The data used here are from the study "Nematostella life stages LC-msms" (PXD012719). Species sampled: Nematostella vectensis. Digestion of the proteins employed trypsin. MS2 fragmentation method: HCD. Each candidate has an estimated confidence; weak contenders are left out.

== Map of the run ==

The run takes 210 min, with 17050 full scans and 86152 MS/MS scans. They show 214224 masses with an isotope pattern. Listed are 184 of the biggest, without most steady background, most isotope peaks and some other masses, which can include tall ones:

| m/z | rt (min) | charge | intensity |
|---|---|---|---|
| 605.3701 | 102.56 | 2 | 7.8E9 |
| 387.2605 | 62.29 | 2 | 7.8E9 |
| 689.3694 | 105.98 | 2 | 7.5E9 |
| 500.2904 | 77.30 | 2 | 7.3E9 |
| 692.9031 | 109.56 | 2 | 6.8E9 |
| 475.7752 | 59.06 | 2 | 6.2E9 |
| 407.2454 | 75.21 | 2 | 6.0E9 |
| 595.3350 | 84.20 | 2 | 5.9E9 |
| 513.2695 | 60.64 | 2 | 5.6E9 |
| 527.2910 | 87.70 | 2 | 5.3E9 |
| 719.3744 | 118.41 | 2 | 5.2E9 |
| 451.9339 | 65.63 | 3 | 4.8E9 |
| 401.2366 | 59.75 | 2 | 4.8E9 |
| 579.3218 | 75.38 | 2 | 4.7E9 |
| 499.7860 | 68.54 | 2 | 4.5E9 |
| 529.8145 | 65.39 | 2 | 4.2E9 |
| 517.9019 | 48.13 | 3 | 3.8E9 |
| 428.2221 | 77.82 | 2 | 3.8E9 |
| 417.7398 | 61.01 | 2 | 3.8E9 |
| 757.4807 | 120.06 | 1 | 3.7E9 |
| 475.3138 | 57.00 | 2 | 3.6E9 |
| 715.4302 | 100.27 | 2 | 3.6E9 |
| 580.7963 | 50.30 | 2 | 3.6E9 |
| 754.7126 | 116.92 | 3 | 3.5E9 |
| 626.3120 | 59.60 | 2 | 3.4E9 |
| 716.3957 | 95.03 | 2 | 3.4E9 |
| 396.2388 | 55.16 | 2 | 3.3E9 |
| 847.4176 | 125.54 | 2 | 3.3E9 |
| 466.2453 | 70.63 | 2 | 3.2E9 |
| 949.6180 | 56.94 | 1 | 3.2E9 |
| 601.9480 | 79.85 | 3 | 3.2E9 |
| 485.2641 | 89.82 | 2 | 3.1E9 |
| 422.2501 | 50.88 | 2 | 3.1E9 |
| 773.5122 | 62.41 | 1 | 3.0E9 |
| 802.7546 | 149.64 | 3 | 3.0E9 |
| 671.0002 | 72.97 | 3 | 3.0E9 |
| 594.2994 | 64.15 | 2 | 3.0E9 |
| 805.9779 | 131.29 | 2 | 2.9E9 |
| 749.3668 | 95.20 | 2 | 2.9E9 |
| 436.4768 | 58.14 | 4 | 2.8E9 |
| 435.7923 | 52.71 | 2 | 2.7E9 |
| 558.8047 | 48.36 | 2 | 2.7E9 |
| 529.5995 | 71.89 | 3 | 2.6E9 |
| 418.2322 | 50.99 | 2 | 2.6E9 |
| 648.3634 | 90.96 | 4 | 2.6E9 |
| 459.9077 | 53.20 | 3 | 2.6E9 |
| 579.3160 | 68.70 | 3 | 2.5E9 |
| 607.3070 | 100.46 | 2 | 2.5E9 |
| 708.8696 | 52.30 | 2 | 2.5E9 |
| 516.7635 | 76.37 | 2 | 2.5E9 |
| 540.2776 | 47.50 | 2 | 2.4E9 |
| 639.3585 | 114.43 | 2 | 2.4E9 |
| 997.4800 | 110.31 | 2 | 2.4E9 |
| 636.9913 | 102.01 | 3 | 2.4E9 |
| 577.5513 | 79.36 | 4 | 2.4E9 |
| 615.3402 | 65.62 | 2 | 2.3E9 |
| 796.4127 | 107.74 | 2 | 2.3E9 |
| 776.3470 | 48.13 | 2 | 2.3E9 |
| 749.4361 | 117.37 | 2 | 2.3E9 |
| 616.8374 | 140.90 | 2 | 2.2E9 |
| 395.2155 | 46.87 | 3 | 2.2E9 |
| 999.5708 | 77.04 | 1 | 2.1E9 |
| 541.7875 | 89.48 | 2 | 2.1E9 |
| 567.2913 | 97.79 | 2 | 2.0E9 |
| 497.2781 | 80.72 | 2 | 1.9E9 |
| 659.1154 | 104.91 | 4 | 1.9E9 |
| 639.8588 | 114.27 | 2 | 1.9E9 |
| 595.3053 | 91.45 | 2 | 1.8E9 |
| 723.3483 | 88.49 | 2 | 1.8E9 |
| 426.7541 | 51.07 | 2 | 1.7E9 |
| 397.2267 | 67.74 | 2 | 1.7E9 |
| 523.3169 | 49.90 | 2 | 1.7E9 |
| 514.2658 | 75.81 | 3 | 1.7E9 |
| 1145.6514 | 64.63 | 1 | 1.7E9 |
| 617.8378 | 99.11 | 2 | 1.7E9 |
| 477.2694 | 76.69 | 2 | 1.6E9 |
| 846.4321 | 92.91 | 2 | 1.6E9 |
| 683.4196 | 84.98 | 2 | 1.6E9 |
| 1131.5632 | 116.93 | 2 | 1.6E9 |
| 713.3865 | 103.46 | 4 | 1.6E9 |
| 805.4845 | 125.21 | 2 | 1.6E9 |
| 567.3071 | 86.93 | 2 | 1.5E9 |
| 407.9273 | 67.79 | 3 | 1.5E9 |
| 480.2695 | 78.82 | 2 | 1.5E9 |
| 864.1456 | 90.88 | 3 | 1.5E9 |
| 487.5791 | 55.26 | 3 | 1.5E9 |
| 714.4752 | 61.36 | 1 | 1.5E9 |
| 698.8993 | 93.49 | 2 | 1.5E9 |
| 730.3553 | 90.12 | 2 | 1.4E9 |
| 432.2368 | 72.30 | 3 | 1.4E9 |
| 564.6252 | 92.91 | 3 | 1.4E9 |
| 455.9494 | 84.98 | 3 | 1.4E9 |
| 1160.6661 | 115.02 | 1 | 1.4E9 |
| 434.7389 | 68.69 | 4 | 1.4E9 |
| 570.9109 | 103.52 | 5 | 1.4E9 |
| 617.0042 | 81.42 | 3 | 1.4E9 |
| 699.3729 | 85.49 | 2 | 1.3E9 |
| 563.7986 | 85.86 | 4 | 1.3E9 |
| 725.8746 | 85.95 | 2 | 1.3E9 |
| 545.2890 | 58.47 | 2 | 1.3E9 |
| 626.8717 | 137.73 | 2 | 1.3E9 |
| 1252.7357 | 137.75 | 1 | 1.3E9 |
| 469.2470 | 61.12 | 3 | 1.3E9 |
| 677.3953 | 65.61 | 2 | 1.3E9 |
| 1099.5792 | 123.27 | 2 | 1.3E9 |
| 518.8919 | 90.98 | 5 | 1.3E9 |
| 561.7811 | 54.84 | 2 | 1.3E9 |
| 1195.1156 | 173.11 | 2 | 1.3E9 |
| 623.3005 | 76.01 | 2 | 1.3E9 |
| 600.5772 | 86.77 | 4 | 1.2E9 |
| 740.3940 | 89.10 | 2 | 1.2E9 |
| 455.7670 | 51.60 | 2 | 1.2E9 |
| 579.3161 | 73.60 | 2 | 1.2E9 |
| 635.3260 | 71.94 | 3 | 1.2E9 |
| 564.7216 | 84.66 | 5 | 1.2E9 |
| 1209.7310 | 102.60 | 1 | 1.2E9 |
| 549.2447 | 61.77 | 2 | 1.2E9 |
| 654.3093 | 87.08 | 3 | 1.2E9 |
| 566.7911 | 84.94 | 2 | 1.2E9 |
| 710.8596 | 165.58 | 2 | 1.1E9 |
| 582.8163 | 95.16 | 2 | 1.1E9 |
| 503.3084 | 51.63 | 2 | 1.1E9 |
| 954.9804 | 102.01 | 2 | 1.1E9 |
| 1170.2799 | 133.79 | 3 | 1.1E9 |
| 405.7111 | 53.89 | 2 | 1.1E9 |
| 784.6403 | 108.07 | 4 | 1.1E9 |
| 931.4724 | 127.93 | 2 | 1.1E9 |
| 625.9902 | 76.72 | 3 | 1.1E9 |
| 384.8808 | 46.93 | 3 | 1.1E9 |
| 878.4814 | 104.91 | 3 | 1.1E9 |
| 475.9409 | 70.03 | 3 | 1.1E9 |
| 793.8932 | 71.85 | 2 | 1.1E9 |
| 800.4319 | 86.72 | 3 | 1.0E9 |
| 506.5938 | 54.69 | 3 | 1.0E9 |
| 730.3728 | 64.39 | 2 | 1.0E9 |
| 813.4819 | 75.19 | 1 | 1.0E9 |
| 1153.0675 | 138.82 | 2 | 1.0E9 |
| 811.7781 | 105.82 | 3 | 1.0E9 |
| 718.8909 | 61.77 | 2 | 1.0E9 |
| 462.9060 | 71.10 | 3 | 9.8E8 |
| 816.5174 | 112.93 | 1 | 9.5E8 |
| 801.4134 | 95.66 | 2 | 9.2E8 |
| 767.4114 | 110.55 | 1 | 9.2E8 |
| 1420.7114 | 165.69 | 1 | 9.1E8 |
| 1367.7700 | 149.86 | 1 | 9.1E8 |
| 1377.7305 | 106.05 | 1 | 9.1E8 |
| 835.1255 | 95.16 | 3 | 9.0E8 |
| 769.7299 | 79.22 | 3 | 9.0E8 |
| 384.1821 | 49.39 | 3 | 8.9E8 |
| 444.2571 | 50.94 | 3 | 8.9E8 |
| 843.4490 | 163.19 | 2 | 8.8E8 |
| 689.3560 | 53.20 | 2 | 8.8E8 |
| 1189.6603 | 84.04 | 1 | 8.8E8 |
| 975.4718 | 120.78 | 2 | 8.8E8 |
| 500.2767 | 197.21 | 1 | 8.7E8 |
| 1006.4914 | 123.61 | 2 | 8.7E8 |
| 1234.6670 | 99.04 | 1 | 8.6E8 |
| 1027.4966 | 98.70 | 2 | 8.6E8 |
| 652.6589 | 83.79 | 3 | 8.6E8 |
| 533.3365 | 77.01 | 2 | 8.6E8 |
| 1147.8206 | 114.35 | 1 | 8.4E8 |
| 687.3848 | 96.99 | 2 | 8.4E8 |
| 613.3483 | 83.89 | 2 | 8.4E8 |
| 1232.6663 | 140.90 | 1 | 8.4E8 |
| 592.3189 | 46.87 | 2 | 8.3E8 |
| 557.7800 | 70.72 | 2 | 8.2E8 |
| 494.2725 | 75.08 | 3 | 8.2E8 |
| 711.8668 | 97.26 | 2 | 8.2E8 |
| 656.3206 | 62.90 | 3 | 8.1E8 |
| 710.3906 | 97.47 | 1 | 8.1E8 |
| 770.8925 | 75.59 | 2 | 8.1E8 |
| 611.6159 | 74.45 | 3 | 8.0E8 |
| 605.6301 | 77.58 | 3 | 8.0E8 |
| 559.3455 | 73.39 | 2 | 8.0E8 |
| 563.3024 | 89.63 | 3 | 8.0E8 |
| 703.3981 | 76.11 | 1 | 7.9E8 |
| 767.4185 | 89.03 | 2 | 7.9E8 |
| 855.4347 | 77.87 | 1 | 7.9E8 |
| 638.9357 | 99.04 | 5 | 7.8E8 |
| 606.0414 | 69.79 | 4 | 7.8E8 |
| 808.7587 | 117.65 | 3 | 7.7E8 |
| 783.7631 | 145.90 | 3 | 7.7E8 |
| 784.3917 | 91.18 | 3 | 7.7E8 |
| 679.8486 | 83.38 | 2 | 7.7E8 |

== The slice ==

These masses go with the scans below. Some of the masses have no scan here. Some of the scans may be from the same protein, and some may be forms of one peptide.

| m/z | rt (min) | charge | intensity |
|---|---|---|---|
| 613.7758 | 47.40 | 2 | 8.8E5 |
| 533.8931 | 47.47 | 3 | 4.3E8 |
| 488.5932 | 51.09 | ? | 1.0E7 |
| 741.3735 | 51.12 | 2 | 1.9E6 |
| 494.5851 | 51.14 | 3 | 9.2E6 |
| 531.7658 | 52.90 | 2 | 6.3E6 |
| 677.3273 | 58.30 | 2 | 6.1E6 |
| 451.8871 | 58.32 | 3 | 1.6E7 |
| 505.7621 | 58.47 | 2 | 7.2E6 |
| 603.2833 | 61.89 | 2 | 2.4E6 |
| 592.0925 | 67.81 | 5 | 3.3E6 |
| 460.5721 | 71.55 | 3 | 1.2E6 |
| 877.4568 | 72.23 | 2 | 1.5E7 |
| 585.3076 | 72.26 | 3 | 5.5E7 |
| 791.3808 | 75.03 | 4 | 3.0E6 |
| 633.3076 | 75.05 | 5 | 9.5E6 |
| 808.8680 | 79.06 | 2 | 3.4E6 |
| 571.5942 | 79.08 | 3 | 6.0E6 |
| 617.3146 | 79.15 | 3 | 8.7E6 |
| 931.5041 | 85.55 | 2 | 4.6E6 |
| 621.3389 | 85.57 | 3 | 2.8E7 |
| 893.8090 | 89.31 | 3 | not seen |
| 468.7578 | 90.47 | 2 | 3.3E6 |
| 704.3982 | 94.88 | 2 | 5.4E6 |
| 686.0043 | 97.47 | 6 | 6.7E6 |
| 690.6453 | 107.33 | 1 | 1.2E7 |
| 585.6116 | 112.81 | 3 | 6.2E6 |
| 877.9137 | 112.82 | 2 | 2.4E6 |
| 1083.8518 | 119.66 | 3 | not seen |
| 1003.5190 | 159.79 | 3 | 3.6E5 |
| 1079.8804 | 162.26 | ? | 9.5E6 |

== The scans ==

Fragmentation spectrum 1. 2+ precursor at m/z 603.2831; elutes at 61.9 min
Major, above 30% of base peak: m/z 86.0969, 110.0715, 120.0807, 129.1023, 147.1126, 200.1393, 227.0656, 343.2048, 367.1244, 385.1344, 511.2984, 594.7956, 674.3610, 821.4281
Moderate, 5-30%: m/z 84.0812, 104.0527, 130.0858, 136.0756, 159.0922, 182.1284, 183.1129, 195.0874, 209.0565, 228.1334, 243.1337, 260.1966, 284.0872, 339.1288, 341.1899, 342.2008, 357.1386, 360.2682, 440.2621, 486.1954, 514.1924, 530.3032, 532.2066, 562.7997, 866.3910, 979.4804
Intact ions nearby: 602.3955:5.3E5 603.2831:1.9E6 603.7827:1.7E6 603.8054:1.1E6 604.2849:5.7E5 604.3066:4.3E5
Marked peaks: {"y6": 674.3610, "imm H": 110.0715, "y5": 511.2984, "y1": 147.1126, "b4-H2O": 367.1244, "y1-H2O": 129.1023, "imm F": 120.0807, "b4": 385.1344, "b2": 227.0656, "y7": 821.4281, "y3": 341.1899, "b5-H2O": 514.1924, "internal AVG": 228.1334, "b3": 284.0872, "imm Y": 136.0756, "internal GH": 195.0874, "imm K-NH3": 84.0812, "y4": 440.2621, "a4": 357.1386, "y1-NH3": 130.0858, "b2-H2O": 209.0565, "b5": 532.2066}
Call: EN[Ammonia-loss]GTFYAVGHK
Certainty: 0.75
Protein: Rieske domain-containing protein (NEMVEDRAFT_v1g86396, A7RMA2), if the peptide is right

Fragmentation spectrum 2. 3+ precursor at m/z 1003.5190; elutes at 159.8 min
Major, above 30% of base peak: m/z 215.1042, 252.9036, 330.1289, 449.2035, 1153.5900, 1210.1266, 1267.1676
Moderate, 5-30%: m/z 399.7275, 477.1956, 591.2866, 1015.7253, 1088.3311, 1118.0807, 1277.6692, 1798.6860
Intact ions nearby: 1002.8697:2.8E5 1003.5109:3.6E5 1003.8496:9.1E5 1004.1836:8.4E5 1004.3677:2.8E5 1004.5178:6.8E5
Marked peaks: {"b3": 330.1289, "y20++": 1210.1266, "y19++": 1153.5900, "a4": 449.2035, "b2": 215.1042, "b4": 477.1956, "y18++": 1118.0807}
Call: DVDFIIAEYYEHVEEAVWAVELLKK
Certainty: 0.90
Protein: Hcy-binding domain-containing protein (NEMVEDRAFT_v1g236455, A7RLS1)

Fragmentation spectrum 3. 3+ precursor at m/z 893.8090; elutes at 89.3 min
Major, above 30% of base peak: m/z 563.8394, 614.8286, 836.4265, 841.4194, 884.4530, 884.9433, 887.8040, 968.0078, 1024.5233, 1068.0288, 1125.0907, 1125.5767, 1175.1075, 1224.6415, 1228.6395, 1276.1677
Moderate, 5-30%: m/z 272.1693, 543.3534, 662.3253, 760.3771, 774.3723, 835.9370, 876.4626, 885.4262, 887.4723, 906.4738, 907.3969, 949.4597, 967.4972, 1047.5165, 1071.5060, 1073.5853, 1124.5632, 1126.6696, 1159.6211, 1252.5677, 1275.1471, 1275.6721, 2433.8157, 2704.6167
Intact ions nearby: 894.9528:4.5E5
Marked peaks: {"y20++": 1068.0288, "y19++": 1024.5233, "y23++": 1224.6415, "y22++": 1175.1075, "parent-NH3+++ isotope": 887.8040, "y11++": 563.8394, "b22++": 1125.5767, "y18++": 967.4972, "b11": 1159.6211, "y21++": 1124.5632, "parent-NH3+++": 887.4723, "y24++": 1275.1471, "y11": 1126.6696, "b5": 543.3534, "y2": 272.1693}
Call: KTVTLSNGNMLNYDSVLIATGGRPR via the M+2 peak
Certainty: 0.90
Protein: Rieske domain-containing protein (NEMVEDRAFT_v1g86396, A7RMA2)

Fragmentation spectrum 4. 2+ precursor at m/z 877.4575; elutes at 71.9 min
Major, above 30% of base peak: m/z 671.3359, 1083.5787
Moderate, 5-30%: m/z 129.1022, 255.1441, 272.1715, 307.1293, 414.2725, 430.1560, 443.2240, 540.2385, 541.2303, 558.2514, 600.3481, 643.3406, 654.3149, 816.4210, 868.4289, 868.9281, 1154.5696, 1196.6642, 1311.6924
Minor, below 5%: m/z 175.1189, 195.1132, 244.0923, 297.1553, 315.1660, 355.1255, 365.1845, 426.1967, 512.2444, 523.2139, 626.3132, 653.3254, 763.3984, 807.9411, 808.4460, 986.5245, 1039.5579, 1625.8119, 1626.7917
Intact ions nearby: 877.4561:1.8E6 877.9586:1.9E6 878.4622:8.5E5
Marked peaks: {"y10": 1083.5787, "b6": 671.3359, "b5": 558.2514, "y5": 600.3481, "a6": 643.3406, "y2": 272.1715, "y11": 1196.6642, "b6-NH3": 654.3149, "b5-NH3": 541.2303, "b4": 443.2240, "y7": 816.4210, "y12": 1311.6924, "b5-H2O": 540.2385, "y2-NH3": 255.1441, "internal GEQD": 430.1560, "b11": 1154.5696, "b3-H2O": 297.1553, "y9": 986.5245, "b4-NH3": 426.1967, "b3": 315.1660, "y1": 175.1189, "y15": 1625.8119, "b6-H2O": 653.3254, "internal QD": 244.0923}
Call: KGEQDIPGLTDNTIPR
Certainty: 0.99
Protein: 40S ribosomal protein S6 (NEMVEDRAFT_v1g245093, A7SGC3)

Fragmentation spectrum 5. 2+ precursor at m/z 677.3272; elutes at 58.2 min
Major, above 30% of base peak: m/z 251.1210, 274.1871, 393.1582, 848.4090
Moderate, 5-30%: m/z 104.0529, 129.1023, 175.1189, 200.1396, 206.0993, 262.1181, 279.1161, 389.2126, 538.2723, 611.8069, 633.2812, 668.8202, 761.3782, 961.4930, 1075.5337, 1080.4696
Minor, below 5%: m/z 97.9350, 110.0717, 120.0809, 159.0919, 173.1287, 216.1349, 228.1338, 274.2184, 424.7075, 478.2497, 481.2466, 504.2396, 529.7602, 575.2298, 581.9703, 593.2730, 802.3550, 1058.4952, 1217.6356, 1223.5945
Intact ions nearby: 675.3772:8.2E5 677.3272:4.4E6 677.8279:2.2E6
Marked peaks: {"y2": 274.1871, "a2": 251.1210, "y7": 848.4090, "b3": 393.1582, "b2": 279.1161, "y1": 175.1189, "b9": 1080.4696, "y9": 1075.5337, "y9++": 538.2723, "y5": 633.2812, "y8": 961.4930, "y6": 761.3782, "imm M": 104.0529, "y10++": 611.8069, "y3": 389.2126, "internal NL-CO": 200.1396, "parent-NH3++": 668.8202, "internal FN": 262.1181, "y7++": 424.7075, "imm F": 120.0809, "internal NL": 228.1338, "y4": 504.2396, "y8++": 481.2466, "internal SK": 216.1349, "b5": 593.2730, "y9-NH3++": 529.7602}
Call: MFNLSKEDDVR
Certainty: 0.99
Protein: 40S ribosomal protein S6 (NEMVEDRAFT_v1g245093, A7SGC3)

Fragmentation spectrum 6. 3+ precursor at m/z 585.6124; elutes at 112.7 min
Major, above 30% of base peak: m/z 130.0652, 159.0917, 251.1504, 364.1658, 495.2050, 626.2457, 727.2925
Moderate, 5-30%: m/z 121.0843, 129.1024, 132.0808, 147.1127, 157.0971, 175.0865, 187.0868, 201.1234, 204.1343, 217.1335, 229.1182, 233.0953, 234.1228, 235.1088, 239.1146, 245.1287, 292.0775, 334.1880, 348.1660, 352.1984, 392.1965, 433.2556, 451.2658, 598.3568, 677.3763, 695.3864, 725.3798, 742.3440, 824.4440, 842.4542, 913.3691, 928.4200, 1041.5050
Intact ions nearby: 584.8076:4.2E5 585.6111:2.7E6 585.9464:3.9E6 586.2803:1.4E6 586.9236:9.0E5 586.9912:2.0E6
Marked peaks: {"imm W": 159.0917, "y6": 727.2925, "y3": 364.1658, "y4": 495.2050, "y5": 626.2457, "b2": 251.1504, "internal TV": 201.1234, "b4-H2O": 433.2556, "b4": 451.2658, "y7": 913.3691, "y1-H2O": 129.1024, "b6": 695.3864, "b3-H2O": 334.1880, "b3": 352.1984, "y2": 204.1343, "b7-H2O": 824.4440, "b7": 842.4542, "internal PF": 245.1287, "b6-H2O": 677.3763, "b4-H2O++": 217.1335, "internal TM": 233.0953, "internal PFF": 392.1965, "y1": 147.1127, "internal HT": 239.1146, "internal MC[Carbamidomethyl]": 292.0775}
Call: LHTVPFFWTMMC[Carbamidomethyl]GK
Certainty: 0.99
Protein: Rieske domain-containing protein (NEMVEDRAFT_v1g86396, A7RMA2)

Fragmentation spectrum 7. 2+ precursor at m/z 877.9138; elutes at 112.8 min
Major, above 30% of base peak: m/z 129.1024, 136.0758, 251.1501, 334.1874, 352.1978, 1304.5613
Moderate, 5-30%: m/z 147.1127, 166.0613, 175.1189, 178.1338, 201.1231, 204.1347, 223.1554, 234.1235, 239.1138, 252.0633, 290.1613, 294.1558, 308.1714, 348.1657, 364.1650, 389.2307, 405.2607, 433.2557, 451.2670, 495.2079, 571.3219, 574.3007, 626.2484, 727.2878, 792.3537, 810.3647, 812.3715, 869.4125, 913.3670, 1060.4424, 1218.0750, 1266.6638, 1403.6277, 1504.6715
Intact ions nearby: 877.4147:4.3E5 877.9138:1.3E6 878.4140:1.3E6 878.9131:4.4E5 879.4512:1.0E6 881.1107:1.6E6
The same neutral mass as scan 6, in a different charge state and at about the same time. Recurring here: that scan's b4, y1, y2, y3, y4, y5, y6 and y7.
Marked peaks: {"b2": 251.1501, "y10": 1304.5613, "b3-H2O": 334.1874, "b3": 352.1978, "y1-H2O": 129.1024, "b4-H2O": 433.2557, "y3": 364.1650, "y12": 1504.6715, "a2": 223.1554, "internal HT": 239.1138, "y6": 727.2878, "y7": 913.3670, "y11": 1403.6277, "y5": 626.2484, "y4": 495.2079, "y1": 147.1127, "b4": 451.2670, "internal PFFWTM": 810.3647, "y8": 1060.4424, "y13-H2O++": 812.3715, "y2": 204.1347, "internal TV": 201.1231}
Call: LHTVPFFWTMMC[Carbamidomethyl]GK
Certainty: 0.99
Protein: Rieske domain-containing protein (NEMVEDRAFT_v1g86396, A7RMA2)

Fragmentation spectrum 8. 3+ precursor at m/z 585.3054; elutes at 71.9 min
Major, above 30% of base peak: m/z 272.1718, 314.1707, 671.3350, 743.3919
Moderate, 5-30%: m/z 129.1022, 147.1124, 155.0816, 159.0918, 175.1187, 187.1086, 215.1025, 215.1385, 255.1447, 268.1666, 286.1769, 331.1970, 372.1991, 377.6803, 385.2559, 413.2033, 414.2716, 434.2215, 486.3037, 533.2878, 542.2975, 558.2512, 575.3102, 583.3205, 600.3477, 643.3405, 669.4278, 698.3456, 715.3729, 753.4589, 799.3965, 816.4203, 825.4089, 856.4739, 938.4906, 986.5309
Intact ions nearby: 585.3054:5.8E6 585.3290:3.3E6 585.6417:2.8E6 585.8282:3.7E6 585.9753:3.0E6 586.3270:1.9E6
Same neutral mass as scan 4, in a different charge state and at about the same time. Recurring here: scan 4's b5, b6, y1, y2, y5, y7 and y9.
Marked peaks: {"b6": 671.3350, "y2": 272.1718, "b8": 825.4089, "y5": 600.3477, "y6": 715.3729, "y7": 816.4203, "b5": 558.2512, "internal PG": 155.0816, "y3": 385.2559, "y1": 175.1187, "b9": 938.4906, "y10++": 542.2975, "y4": 486.3037, "y10-H2O++": 533.2878, "y5-NH3": 583.3205, "y9": 986.5309, "internal IPG": 268.1666, "y2-NH3": 255.1447, "internal LT": 215.1385, "y6-NH3": 698.3456, "a6": 643.3405, "y7-NH3": 799.3965}
Call: KGEQDIPGLTDNTIPR
Certainty: 0.99
Protein: 40S ribosomal protein S6 (NEMVEDRAFT_v1g245093, A7SGC3)

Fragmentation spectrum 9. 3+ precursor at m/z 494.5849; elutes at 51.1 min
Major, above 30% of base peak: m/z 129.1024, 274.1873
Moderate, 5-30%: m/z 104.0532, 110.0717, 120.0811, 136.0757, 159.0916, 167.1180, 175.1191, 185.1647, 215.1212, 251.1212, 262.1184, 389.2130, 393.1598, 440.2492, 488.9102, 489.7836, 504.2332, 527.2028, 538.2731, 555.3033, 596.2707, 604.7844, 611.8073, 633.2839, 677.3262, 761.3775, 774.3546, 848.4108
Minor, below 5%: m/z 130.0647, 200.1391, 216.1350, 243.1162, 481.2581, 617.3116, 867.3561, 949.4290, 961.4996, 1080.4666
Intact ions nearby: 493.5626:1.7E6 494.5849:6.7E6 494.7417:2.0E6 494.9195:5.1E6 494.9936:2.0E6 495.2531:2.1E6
Against scan 5, this peptide measures about 128.09 Da heavier. Shared peaks include that scan's y2, y3, y5, y6, y7, y8, y9++ and y10++.
Marked peaks: {"y2": 274.1873, "y5": 633.2839, "y1": 175.1191, "y11++": 677.3262, "parent-NH3+++": 488.9102, "y7": 848.4108, "y6": 761.3775, "y10++": 611.8073, "internal FN": 262.1184, "imm F": 120.0811, "imm M": 104.0532, "internal MFN": 393.1598, "y9++": 538.2731, "y3": 389.2130, "b10++": 604.7844, "b10-NH3++": 596.2707, "internal SK": 216.1350, "b5-NH3": 617.3116, "y8": 961.4996, "b2-NH3": 243.1162}
Call: KMFNLSKEDDVR
Certainty: 0.99
Protein: 40S ribosomal protein S6 (NEMVEDRAFT_v1g245093, A7SGC3)

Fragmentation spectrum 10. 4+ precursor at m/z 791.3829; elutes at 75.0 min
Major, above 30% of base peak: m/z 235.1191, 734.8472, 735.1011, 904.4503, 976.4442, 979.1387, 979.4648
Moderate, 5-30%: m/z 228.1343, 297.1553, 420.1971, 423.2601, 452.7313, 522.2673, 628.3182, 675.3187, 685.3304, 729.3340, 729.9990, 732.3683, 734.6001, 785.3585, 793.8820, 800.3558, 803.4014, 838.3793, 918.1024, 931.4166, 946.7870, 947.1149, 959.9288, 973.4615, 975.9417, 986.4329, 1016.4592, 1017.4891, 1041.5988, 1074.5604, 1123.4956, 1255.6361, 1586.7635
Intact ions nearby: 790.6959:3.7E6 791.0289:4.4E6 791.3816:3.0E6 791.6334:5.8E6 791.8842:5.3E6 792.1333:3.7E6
Marked peaks: {"y27+++ isotope": 979.4648, "y27+++": 979.1387, "y27++++ isotope": 734.8472, "y27++++ 2nd isotope": 735.1011, "y8": 904.4503, "b2": 228.1343, "y26+++ isotope": 947.1149, "y27++++": 734.6001, "b10++": 522.2673, "y6": 732.3683, "y10": 1074.5604, "y7": 803.4014, "y14": 1586.7635, "y21+++": 785.3585, "y26+++": 946.7870, "y8++": 452.7313, "y14++": 793.8820, "y3": 423.2601, "y18-NH3++": 1016.4592}
Call: LNPSSGRPFSASC[Carbamidomethyl]SKPDNWGITAGHDYLK
Certainty: 0.90
Protein: Hcy-binding domain-containing protein (NEMVEDRAFT_v1g236455, A7RLS1)

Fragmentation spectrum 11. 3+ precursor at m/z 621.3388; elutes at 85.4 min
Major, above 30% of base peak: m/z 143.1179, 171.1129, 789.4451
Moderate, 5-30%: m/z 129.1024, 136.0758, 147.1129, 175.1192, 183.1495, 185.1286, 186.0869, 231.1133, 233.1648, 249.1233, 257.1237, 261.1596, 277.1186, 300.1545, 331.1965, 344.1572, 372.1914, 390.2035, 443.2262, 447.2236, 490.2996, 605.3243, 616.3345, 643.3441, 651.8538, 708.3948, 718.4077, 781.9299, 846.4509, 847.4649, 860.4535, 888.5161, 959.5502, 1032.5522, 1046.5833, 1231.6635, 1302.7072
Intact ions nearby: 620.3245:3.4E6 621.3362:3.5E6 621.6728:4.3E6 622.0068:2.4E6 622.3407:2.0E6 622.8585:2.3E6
Marked peaks: {"a2": 143.1179, "b2": 171.1129, "y7": 789.4451, "y13++": 651.8538, "y10": 1046.5833, "y8": 888.5161, "y12++": 616.3345, "b3": 300.1545, "internal EF-CO": 249.1233, "internal EF": 277.1186, "y6": 718.4077, "y9": 959.5502, "y1-H2O": 129.1024, "y5": 605.3243, "y14++": 708.3948, "internal IEF-H2O": 372.1914, "y12": 1231.6635, "y4": 490.2996, "internal FL": 261.1596, "y13": 1302.7072, "internal FL-CO": 233.1648, "internal GQ": 186.0869, "y15++": 781.9299, "internal IEF": 390.2035, "y16++": 846.4509, "internal LA": 185.1286, "y1": 147.1129, "internal AGQ": 257.1237, "y13-NH3++": 643.3441, "internal AGQS": 344.1572, "b4": 447.2236}
Call: GIEFLAGQSAVALDNTKK
Certainty: 0.99
Protein: Rieske domain-containing protein (NEMVEDRAFT_v1g86396, A7RMA2)

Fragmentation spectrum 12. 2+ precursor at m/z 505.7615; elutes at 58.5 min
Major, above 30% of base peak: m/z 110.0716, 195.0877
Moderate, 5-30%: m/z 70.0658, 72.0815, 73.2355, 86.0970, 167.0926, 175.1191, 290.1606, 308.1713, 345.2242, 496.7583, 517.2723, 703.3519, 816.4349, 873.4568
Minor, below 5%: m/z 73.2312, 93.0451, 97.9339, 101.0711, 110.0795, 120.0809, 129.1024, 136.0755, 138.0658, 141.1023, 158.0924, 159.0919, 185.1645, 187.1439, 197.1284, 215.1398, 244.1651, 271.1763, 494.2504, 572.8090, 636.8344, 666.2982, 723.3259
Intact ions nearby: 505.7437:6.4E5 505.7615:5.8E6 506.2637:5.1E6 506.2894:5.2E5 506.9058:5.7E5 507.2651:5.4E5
Marked peaks: {"imm H": 110.0716, "b2": 195.0877, "y8": 873.4568, "y3": 345.2242, "y6": 703.3519, "b3-H2O": 290.1606, "y1": 175.1191, "b3": 308.1713, "imm L/I": 86.0970, "y7": 816.4349, "y5": 517.2723, "parent-H2O++": 496.7583, "a2": 167.0926, "b6": 666.2982, "y1-NH3": 158.0924, "imm W": 159.0919, "b7": 723.3259, "b4": 494.2504, "y2-NH3": 271.1763}
Call: HGLWGDGLR
Certainty: 0.99
Protein: Hcy-binding domain-containing protein (NEMVEDRAFT_v1g236455, A7RLS1)

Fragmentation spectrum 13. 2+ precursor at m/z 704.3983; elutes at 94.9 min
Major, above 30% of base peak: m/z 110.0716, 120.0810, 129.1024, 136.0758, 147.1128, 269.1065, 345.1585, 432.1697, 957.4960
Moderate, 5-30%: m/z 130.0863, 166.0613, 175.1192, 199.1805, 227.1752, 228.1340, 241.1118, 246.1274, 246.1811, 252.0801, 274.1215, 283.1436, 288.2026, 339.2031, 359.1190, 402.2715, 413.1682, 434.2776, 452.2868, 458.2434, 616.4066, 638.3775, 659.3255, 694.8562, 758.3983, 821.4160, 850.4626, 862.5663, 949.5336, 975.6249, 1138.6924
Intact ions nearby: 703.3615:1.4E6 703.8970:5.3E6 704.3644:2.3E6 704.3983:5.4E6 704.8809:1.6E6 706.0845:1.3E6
Marked peaks: {"b2": 269.1065, "y1-H2O": 129.1024, "b3": 432.1697, "imm Y": 136.0758, "imm F": 120.0810, "imm H": 110.0716, "y1": 147.1128, "y10": 1138.6924, "a2": 241.1118, "y9": 975.6249, "y1-NH3": 130.0863, "y4": 402.2715, "y11++": 638.3775, "y2": 246.1811, "y6": 616.4066}
Call: MHYIFVTLGVVK via the M+1 peak
Certainty: 0.99
Protein: GST C-terminal domain-containing protein (NEMVEDRAFT_v1g247826, A7SWL2)

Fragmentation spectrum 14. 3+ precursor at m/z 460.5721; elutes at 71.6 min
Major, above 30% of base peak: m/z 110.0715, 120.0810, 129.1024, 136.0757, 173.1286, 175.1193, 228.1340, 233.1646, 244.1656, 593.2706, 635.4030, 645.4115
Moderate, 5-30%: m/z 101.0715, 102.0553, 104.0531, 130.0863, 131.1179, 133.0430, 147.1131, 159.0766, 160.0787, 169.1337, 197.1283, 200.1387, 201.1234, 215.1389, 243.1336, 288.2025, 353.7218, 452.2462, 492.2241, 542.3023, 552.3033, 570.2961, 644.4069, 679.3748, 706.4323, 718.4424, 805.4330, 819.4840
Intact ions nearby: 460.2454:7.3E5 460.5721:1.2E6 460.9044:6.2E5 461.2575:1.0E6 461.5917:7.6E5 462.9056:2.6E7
Marked peaks: {"y5": 593.2706, "imm Y": 136.0757, "y1-H2O": 129.1024, "b2": 228.1340, "y1": 147.1131, "y1-NH3": 130.0863, "y4": 492.2241, "imm Q": 101.0715, "imm C(cam)": 133.0430, "a2": 200.1387}
Call: LNISYPVTGC[Carbamidomethyl]QK
Certainty: 0.90
Protein: 40S ribosomal protein S6 (NEMVEDRAFT_v1g245093, A7SGC3)

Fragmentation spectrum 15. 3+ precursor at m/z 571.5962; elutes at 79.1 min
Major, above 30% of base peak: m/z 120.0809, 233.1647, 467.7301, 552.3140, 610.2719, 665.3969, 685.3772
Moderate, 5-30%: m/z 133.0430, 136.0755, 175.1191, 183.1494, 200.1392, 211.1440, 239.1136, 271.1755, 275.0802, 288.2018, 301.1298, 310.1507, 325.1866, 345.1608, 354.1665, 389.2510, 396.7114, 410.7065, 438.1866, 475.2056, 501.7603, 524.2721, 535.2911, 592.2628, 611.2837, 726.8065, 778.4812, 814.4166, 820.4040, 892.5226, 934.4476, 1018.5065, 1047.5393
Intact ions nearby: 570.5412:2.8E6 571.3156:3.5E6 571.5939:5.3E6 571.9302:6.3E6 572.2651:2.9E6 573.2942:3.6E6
Marked peaks: {"imm F": 120.0809, "a2": 233.1647, "y5": 685.3772, "y1": 175.1191, "imm Y": 136.0755, "y2": 288.2018, "y6": 814.4166, "y12++": 726.8065, "y8": 1018.5065, "imm C(cam)": 133.0430, "y2-NH3": 271.1755, "internal GGC[Carbamidomethyl]": 275.0802}
Call: FIGGC[Carbamidomethyl]C[Carbamidomethyl]GFEPYHIR
Certainty: 0.90
Protein: Hcy-binding domain-containing protein (NEMVEDRAFT_v1g236455, A7RLS1)
Probable second peptide in the scan: YHHTAPINLLYTLR (3+), giving b2 301.1298, y3 389.2510, b3 438.1866, y4 552.3140, b5 610.2719, y5 665.3969, y6 778.4812, b7 820.4040, y7 892.5226, b8 934.4476, b9 1047.5393

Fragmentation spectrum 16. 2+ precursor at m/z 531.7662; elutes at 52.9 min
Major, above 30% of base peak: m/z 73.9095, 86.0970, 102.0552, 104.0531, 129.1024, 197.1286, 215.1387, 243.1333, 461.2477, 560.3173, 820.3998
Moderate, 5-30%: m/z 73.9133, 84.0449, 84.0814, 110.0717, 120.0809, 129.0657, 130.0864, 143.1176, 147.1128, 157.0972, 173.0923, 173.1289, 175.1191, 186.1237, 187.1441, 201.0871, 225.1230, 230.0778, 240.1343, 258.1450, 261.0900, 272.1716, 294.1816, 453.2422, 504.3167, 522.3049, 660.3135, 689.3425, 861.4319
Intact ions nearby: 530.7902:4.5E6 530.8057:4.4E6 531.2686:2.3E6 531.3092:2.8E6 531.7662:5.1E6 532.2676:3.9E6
Marked peaks: {"a2": 215.1387, "imm L/I": 86.0970, "imm M": 104.0531, "y5": 560.3173, "a1": 102.0552, "y7": 820.3998, "b2": 243.1333, "y4": 461.2477, "internal ME": 261.0900, "imm E-H2O": 84.0449, "b2-H2O": 225.1230, "y1": 175.1191}
Call: EIMEVAQSR
Certainty: 0.98
Protein: Hcy-binding domain-containing protein (NEMVEDRAFT_v1g236455, A7RLS1)

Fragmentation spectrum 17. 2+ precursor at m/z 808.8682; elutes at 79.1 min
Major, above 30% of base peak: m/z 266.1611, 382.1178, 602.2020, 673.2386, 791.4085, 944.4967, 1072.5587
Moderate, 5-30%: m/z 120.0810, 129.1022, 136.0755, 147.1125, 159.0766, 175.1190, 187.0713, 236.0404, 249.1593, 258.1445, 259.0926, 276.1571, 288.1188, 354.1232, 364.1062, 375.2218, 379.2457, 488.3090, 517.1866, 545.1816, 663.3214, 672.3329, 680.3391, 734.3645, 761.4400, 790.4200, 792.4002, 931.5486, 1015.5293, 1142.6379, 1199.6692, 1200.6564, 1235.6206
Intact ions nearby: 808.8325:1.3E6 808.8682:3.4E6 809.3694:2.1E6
Marked peaks: {"y9": 944.4967, "b3": 382.1178, "b5": 602.2020, "y11": 1072.5587, "b6": 673.2386, "b4": 545.1816, "a3": 354.1232, "y12": 1235.6206, "y6": 663.3214, "a4": 517.1866, "internal AS": 159.0766, "y10": 1015.5293, "imm Y": 136.0755, "y1": 175.1190, "y7": 734.3645, "b3-H2O": 364.1062}
Call: C[Pyro-carbamidomethyl]THYGAPLASGALC[Carbamidomethyl]R
Certainty: 0.70
Protein: Rieske domain-containing protein (NEMVEDRAFT_v1g86396, A7RMA2), if the peptide is right

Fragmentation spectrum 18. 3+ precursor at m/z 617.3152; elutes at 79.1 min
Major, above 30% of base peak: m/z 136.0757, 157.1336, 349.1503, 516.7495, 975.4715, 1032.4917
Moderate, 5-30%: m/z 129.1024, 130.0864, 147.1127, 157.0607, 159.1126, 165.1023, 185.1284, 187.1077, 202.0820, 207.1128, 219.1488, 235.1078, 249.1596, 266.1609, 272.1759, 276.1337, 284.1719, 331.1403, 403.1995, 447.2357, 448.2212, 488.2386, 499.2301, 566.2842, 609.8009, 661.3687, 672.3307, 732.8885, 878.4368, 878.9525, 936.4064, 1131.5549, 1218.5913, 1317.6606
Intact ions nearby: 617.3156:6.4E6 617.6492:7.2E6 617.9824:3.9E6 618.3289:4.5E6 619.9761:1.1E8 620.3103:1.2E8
Marked peaks: {"a2": 157.1336, "y9": 1032.4917, "imm Y": 136.0757, "y9++": 516.7495, "internal NSF": 349.1503, "y8": 975.4715, "b2": 185.1284, "y11": 1218.5913, "y8++": 488.2386, "y1-H2O": 129.1024, "y3": 447.2357, "internal NS": 202.0820, "y1": 147.1127, "y10": 1131.5549, "internal NSF-H2O": 331.1403, "internal SF": 235.1078, "y2": 284.1719, "y11++": 609.8009, "internal VS-CO": 159.1126, "internal VS": 187.1077, "y1-NH3": 130.0864, "internal SF-CO": 207.1128, "internal NSFV": 448.2212, "y10++": 566.2842, "y5": 661.3687, "y12": 1317.6606, "y2-H2O": 266.1609}
Call: AINSFVSVGPGC[Carbamidomethyl]TIYHK
Certainty: 0.99
Protein: GST C-terminal domain-containing protein (NEMVEDRAFT_v1g247826, A7SWL2)

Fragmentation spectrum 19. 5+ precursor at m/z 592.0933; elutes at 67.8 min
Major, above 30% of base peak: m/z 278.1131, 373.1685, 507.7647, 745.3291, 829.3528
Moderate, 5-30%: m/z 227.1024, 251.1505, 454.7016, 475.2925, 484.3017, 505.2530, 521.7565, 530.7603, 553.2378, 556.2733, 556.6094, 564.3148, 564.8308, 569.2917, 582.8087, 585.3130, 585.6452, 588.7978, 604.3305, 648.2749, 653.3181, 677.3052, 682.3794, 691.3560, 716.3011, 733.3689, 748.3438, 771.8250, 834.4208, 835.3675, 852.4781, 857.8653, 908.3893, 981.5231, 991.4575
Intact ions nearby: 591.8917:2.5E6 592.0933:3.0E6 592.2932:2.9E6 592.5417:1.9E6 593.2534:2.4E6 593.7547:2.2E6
Marked peaks: {"y16++": 829.3528, "y17++": 857.8653, "y10": 991.4575, "b11++": 564.3148, "y8": 835.3675, "y14++": 716.3011, "y16+++": 553.2378, "b10++": 484.3017, "y4": 505.2530, "b10-H2O++": 475.2925, "y15-H2O++": 771.8250, "y6": 677.3052, "y7": 748.3438}
Call: KTGKPIAASLC[Carbamidomethyl]IGPEGDMHGVSAGDC[Carbamidomethyl]AVR via the M+2 peak
Certainty: 0.90
Protein: Hcy-binding domain-containing protein (NEMVEDRAFT_v1g236455, A7RLS1)

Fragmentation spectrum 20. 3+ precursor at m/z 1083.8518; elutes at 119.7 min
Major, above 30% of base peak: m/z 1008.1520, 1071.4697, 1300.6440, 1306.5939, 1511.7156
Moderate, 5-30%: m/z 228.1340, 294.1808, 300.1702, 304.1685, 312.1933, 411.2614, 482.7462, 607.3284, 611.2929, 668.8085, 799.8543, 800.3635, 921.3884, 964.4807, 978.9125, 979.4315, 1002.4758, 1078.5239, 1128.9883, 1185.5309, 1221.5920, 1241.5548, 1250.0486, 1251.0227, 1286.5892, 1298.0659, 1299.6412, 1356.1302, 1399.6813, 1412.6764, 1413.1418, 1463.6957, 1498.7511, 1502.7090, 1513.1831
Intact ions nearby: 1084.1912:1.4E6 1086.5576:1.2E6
Marked peaks: {"y26+++": 1008.1520, "y26++": 1511.7156, "y22++": 1306.5939, "y18++": 1071.4697, "y20++": 1185.5309, "y23++": 1356.1302, "y19++": 1128.9883, "y21++": 1250.0486, "y10++": 611.2929, "b2": 228.1340, "internal LPT-H2O": 294.1808, "y4": 607.3284, "y21-NH3++": 1241.5548, "y11++": 668.8085, "y4++": 304.1685, "internal LPT": 312.1933, "internal PTLV": 411.2614, "y24++": 1412.6764, "y13++": 799.8543, "y15++": 921.3884, "y7++": 482.7462, "y10": 1221.5920, "y26-H2O++": 1502.7090, "y16++": 978.9125, "y22-NH3++": 1298.0659, "y7": 964.4807}
Call: NLPTLVLEIDGKDQDFDDAADIEDRFER
Certainty: 0.99
Protein: GST C-terminal domain-containing protein (NEMVEDRAFT_v1g247826, A7SWL2)

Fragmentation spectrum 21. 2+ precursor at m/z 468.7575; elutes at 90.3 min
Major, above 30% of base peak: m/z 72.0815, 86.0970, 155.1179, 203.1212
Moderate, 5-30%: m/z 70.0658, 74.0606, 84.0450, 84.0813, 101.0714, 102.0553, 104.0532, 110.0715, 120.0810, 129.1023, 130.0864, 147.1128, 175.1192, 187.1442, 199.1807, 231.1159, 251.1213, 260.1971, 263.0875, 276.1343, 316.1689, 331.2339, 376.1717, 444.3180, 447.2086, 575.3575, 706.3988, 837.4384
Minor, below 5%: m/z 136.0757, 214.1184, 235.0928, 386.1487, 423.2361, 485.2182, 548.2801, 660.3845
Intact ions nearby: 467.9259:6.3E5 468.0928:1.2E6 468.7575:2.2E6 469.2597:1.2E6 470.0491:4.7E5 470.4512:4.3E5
Marked peaks: {"imm V": 72.0815, "imm L/I": 86.0970, "a2": 203.1212, "imm M": 104.0532, "y6": 706.3988, "y1-H2O": 129.1023, "y1": 147.1128, "b2": 231.1159, "imm K-NH3": 84.0813, "y2": 260.1971, "y3": 331.2339, "internal MML": 376.1717, "internal MMLA": 447.2086, "y5": 575.3575, "internal MLA": 316.1689, "internal MM": 263.0875, "y1-NH3": 130.0864, "y4": 444.3180, "y7": 837.4384, "internal MM-CO": 235.0928}
Call: VMMMLALK
Certainty: 0.99
Protein: GST C-terminal domain-containing protein (NEMVEDRAFT_v1g247826, A7SWL2)

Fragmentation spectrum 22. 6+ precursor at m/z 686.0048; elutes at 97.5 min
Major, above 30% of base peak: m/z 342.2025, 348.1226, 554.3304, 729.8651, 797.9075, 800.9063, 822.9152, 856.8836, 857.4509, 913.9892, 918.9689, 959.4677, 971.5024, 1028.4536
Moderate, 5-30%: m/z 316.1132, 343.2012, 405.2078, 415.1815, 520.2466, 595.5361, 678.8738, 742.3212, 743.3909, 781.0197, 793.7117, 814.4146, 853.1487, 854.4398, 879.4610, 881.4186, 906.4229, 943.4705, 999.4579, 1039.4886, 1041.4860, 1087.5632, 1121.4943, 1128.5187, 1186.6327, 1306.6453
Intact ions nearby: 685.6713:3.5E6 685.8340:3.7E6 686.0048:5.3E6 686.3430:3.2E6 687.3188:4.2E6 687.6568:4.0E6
Marked peaks: {"y8": 1039.4886, "b16++": 906.4229, "y8++": 520.2466, "y11": 1306.6453}
Call: VNNFLLSDNMPKDEHGNKGFLC[Carbamidomethyl]GSKPGLPDC[Carbamidomethyl]YFLPK via the M+2 peak
Certainty: 0.40
Protein: GST C-terminal domain-containing protein (NEMVEDRAFT_v1g247826, A7SWL2), if the peptide is right

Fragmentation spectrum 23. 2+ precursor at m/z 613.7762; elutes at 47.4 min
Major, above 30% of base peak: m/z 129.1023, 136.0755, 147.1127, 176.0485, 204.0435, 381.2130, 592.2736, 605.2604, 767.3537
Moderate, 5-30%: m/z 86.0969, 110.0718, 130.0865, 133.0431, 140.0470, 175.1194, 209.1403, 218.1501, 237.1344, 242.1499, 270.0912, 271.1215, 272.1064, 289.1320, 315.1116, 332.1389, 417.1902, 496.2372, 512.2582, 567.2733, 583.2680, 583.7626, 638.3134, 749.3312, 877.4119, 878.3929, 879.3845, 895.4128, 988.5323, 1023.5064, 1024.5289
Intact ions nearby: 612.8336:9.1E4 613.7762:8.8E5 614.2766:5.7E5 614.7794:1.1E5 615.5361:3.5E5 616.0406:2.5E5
Marked peaks: {"y1-H2O": 129.1023, "y1": 147.1127, "y7": 767.3537, "b1": 204.0435, "y3": 381.2130, "parent-NH3++": 605.2604, "a1": 176.0485, "imm Y": 136.0755, "y8": 895.4128, "y8-NH3": 878.3929, "y9++": 512.2582, "y1-NH3": 130.0865, "y6": 638.3134, "imm C(cam)": 133.0431, "y2": 218.1501, "y9": 1023.5064, "y5": 567.2733, "y4": 496.2372, "y8-H2O": 877.4119, "b2-NH3": 315.1116, "b2": 332.1389}
Call: [Carbamyl]-C[Carbamidomethyl]KQEAADYAK
Certainty: 0.90
Protein: 40S ribosomal protein S6 (NEMVEDRAFT_v1g245093, A7SGC3)

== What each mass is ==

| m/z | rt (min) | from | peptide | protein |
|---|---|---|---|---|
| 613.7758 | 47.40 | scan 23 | [Carbamyl]-C[Carbamidomethyl]KQEAADYAK | 40S ribosomal protein S6 (A7SGC3) |
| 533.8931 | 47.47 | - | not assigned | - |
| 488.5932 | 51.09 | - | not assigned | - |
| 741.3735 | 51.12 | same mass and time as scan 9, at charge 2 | KMFNLSKEDDVR | 40S ribosomal protein S6 (A7SGC3) |
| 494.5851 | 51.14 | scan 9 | KMFNLSKEDDVR | 40S ribosomal protein S6 (A7SGC3) |
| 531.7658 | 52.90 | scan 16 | EIMEVAQSR | Hcy-binding domain-containing protein (A7RLS1) |
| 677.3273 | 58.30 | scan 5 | MFNLSKEDDVR | 40S ribosomal protein S6 (A7SGC3) |
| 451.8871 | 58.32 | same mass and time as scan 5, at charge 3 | MFNLSKEDDVR | 40S ribosomal protein S6 (A7SGC3) |
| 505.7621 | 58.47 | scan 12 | HGLWGDGLR | Hcy-binding domain-containing protein (A7RLS1) |
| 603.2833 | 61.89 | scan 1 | EN[Ammonia-loss]GTFYAVGHK (uncertain) | Rieske domain-containing protein (A7RMA2), if the peptide is right |
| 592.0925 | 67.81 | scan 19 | KTGKPIAASLC[Carbamidomethyl]IGPEGDMHGVSAGDC[Carbamidomethyl]AVR via the M+2 peak | Hcy-binding domain-containing protein (A7RLS1) |
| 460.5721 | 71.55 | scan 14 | LNISYPVTGC[Carbamidomethyl]QK | 40S ribosomal protein S6 (A7SGC3) |
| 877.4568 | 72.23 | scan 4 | KGEQDIPGLTDNTIPR | 40S ribosomal protein S6 (A7SGC3) |
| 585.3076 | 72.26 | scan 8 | KGEQDIPGLTDNTIPR | 40S ribosomal protein S6 (A7SGC3) |
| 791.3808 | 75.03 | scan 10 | LNPSSGRPFSASC[Carbamidomethyl]SKPDNWGITAGHDYLK | Hcy-binding domain-containing protein (A7RLS1) |
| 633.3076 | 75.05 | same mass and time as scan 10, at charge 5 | LNPSSGRPFSASC[Carbamidomethyl]SKPDNWGITAGHDYLK | Hcy-binding domain-containing protein (A7RLS1) |
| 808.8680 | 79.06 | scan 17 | C[Pyro-carbamidomethyl]THYGAPLASGALC[Carbamidomethyl]R (uncertain) | Rieske domain-containing protein (A7RMA2), if the peptide is right |
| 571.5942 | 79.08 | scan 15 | FIGGC[Carbamidomethyl]C[Carbamidomethyl]GFEPYHIR | Hcy-binding domain-containing protein (A7RLS1) |
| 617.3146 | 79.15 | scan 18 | AINSFVSVGPGC[Carbamidomethyl]TIYHK | GST C-terminal domain-containing protein (A7SWL2) |
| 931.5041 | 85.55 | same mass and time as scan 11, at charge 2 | GIEFLAGQSAVALDNTKK | Rieske domain-containing protein (A7RMA2) |
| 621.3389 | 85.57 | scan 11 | GIEFLAGQSAVALDNTKK | Rieske domain-containing protein (A7RMA2) |
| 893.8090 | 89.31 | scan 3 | KTVTLSNGNMLNYDSVLIATGGRPR via the M+2 peak | Rieske domain-containing protein (A7RMA2) |
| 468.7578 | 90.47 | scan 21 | VMMMLALK | GST C-terminal domain-containing protein (A7SWL2) |
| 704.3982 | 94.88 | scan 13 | MHYIFVTLGVVK via the M+1 peak | GST C-terminal domain-containing protein (A7SWL2) |
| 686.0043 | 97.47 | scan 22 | VNNFLLSDNMPKDEHGNKGFLC[Carbamidomethyl]GSKPGLPDC[Carbamidomethyl]YFLPK via the M+2 peak (only a guess) | GST C-terminal domain-containing protein (A7SWL2), if the peptide is right |
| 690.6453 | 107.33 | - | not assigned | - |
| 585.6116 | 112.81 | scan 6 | LHTVPFFWTMMC[Carbamidomethyl]GK | Rieske domain-containing protein (A7RMA2) |
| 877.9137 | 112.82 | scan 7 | LHTVPFFWTMMC[Carbamidomethyl]GK | Rieske domain-containing protein (A7RMA2) |
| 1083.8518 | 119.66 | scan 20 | NLPTLVLEIDGKDQDFDDAADIEDRFER | GST C-terminal domain-containing protein (A7SWL2) |
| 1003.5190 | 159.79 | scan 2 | DVDFIIAEYYEHVEEAVWAVELLKK | Hcy-binding domain-containing protein (A7RLS1) |
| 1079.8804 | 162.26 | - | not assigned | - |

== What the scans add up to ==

- Scans 2, 10, 12, 15, 16 and 19: 6 peptides of Hcy-binding domain-containing protein (NEMVEDRAFT_v1g236455, A7RLS1). These scans cover residues 146-198, 289-302, 322-330, 349-377 and 390-398 of its 398 residues.
- Scans 3, 6, 7 and 11: 3 peptides of Rieske domain-containing protein (NEMVEDRAFT_v1g86396, A7RMA2). These scans cover residues 196-237 and 442-455 of its 509 residues. Scans 1 and 17 may belong here too.
- Scans 4, 5, 8, 9, 14 and 23: 5 peptides of 40S ribosomal protein S6 (NEMVEDRAFT_v1g245093, A7SGC3). These scans cover residues 3-14, 116-131, 143-154 and 203-212 of its 245 residues.
- Scans 13, 18, 20 and 21: 4 peptides of GST C-terminal domain-containing protein (NEMVEDRAFT_v1g247826, A7SWL2). These scans cover residues 31-38, 66-93, 105-121 and 184-195 of its 252 residues. Scan 22 may belong here too.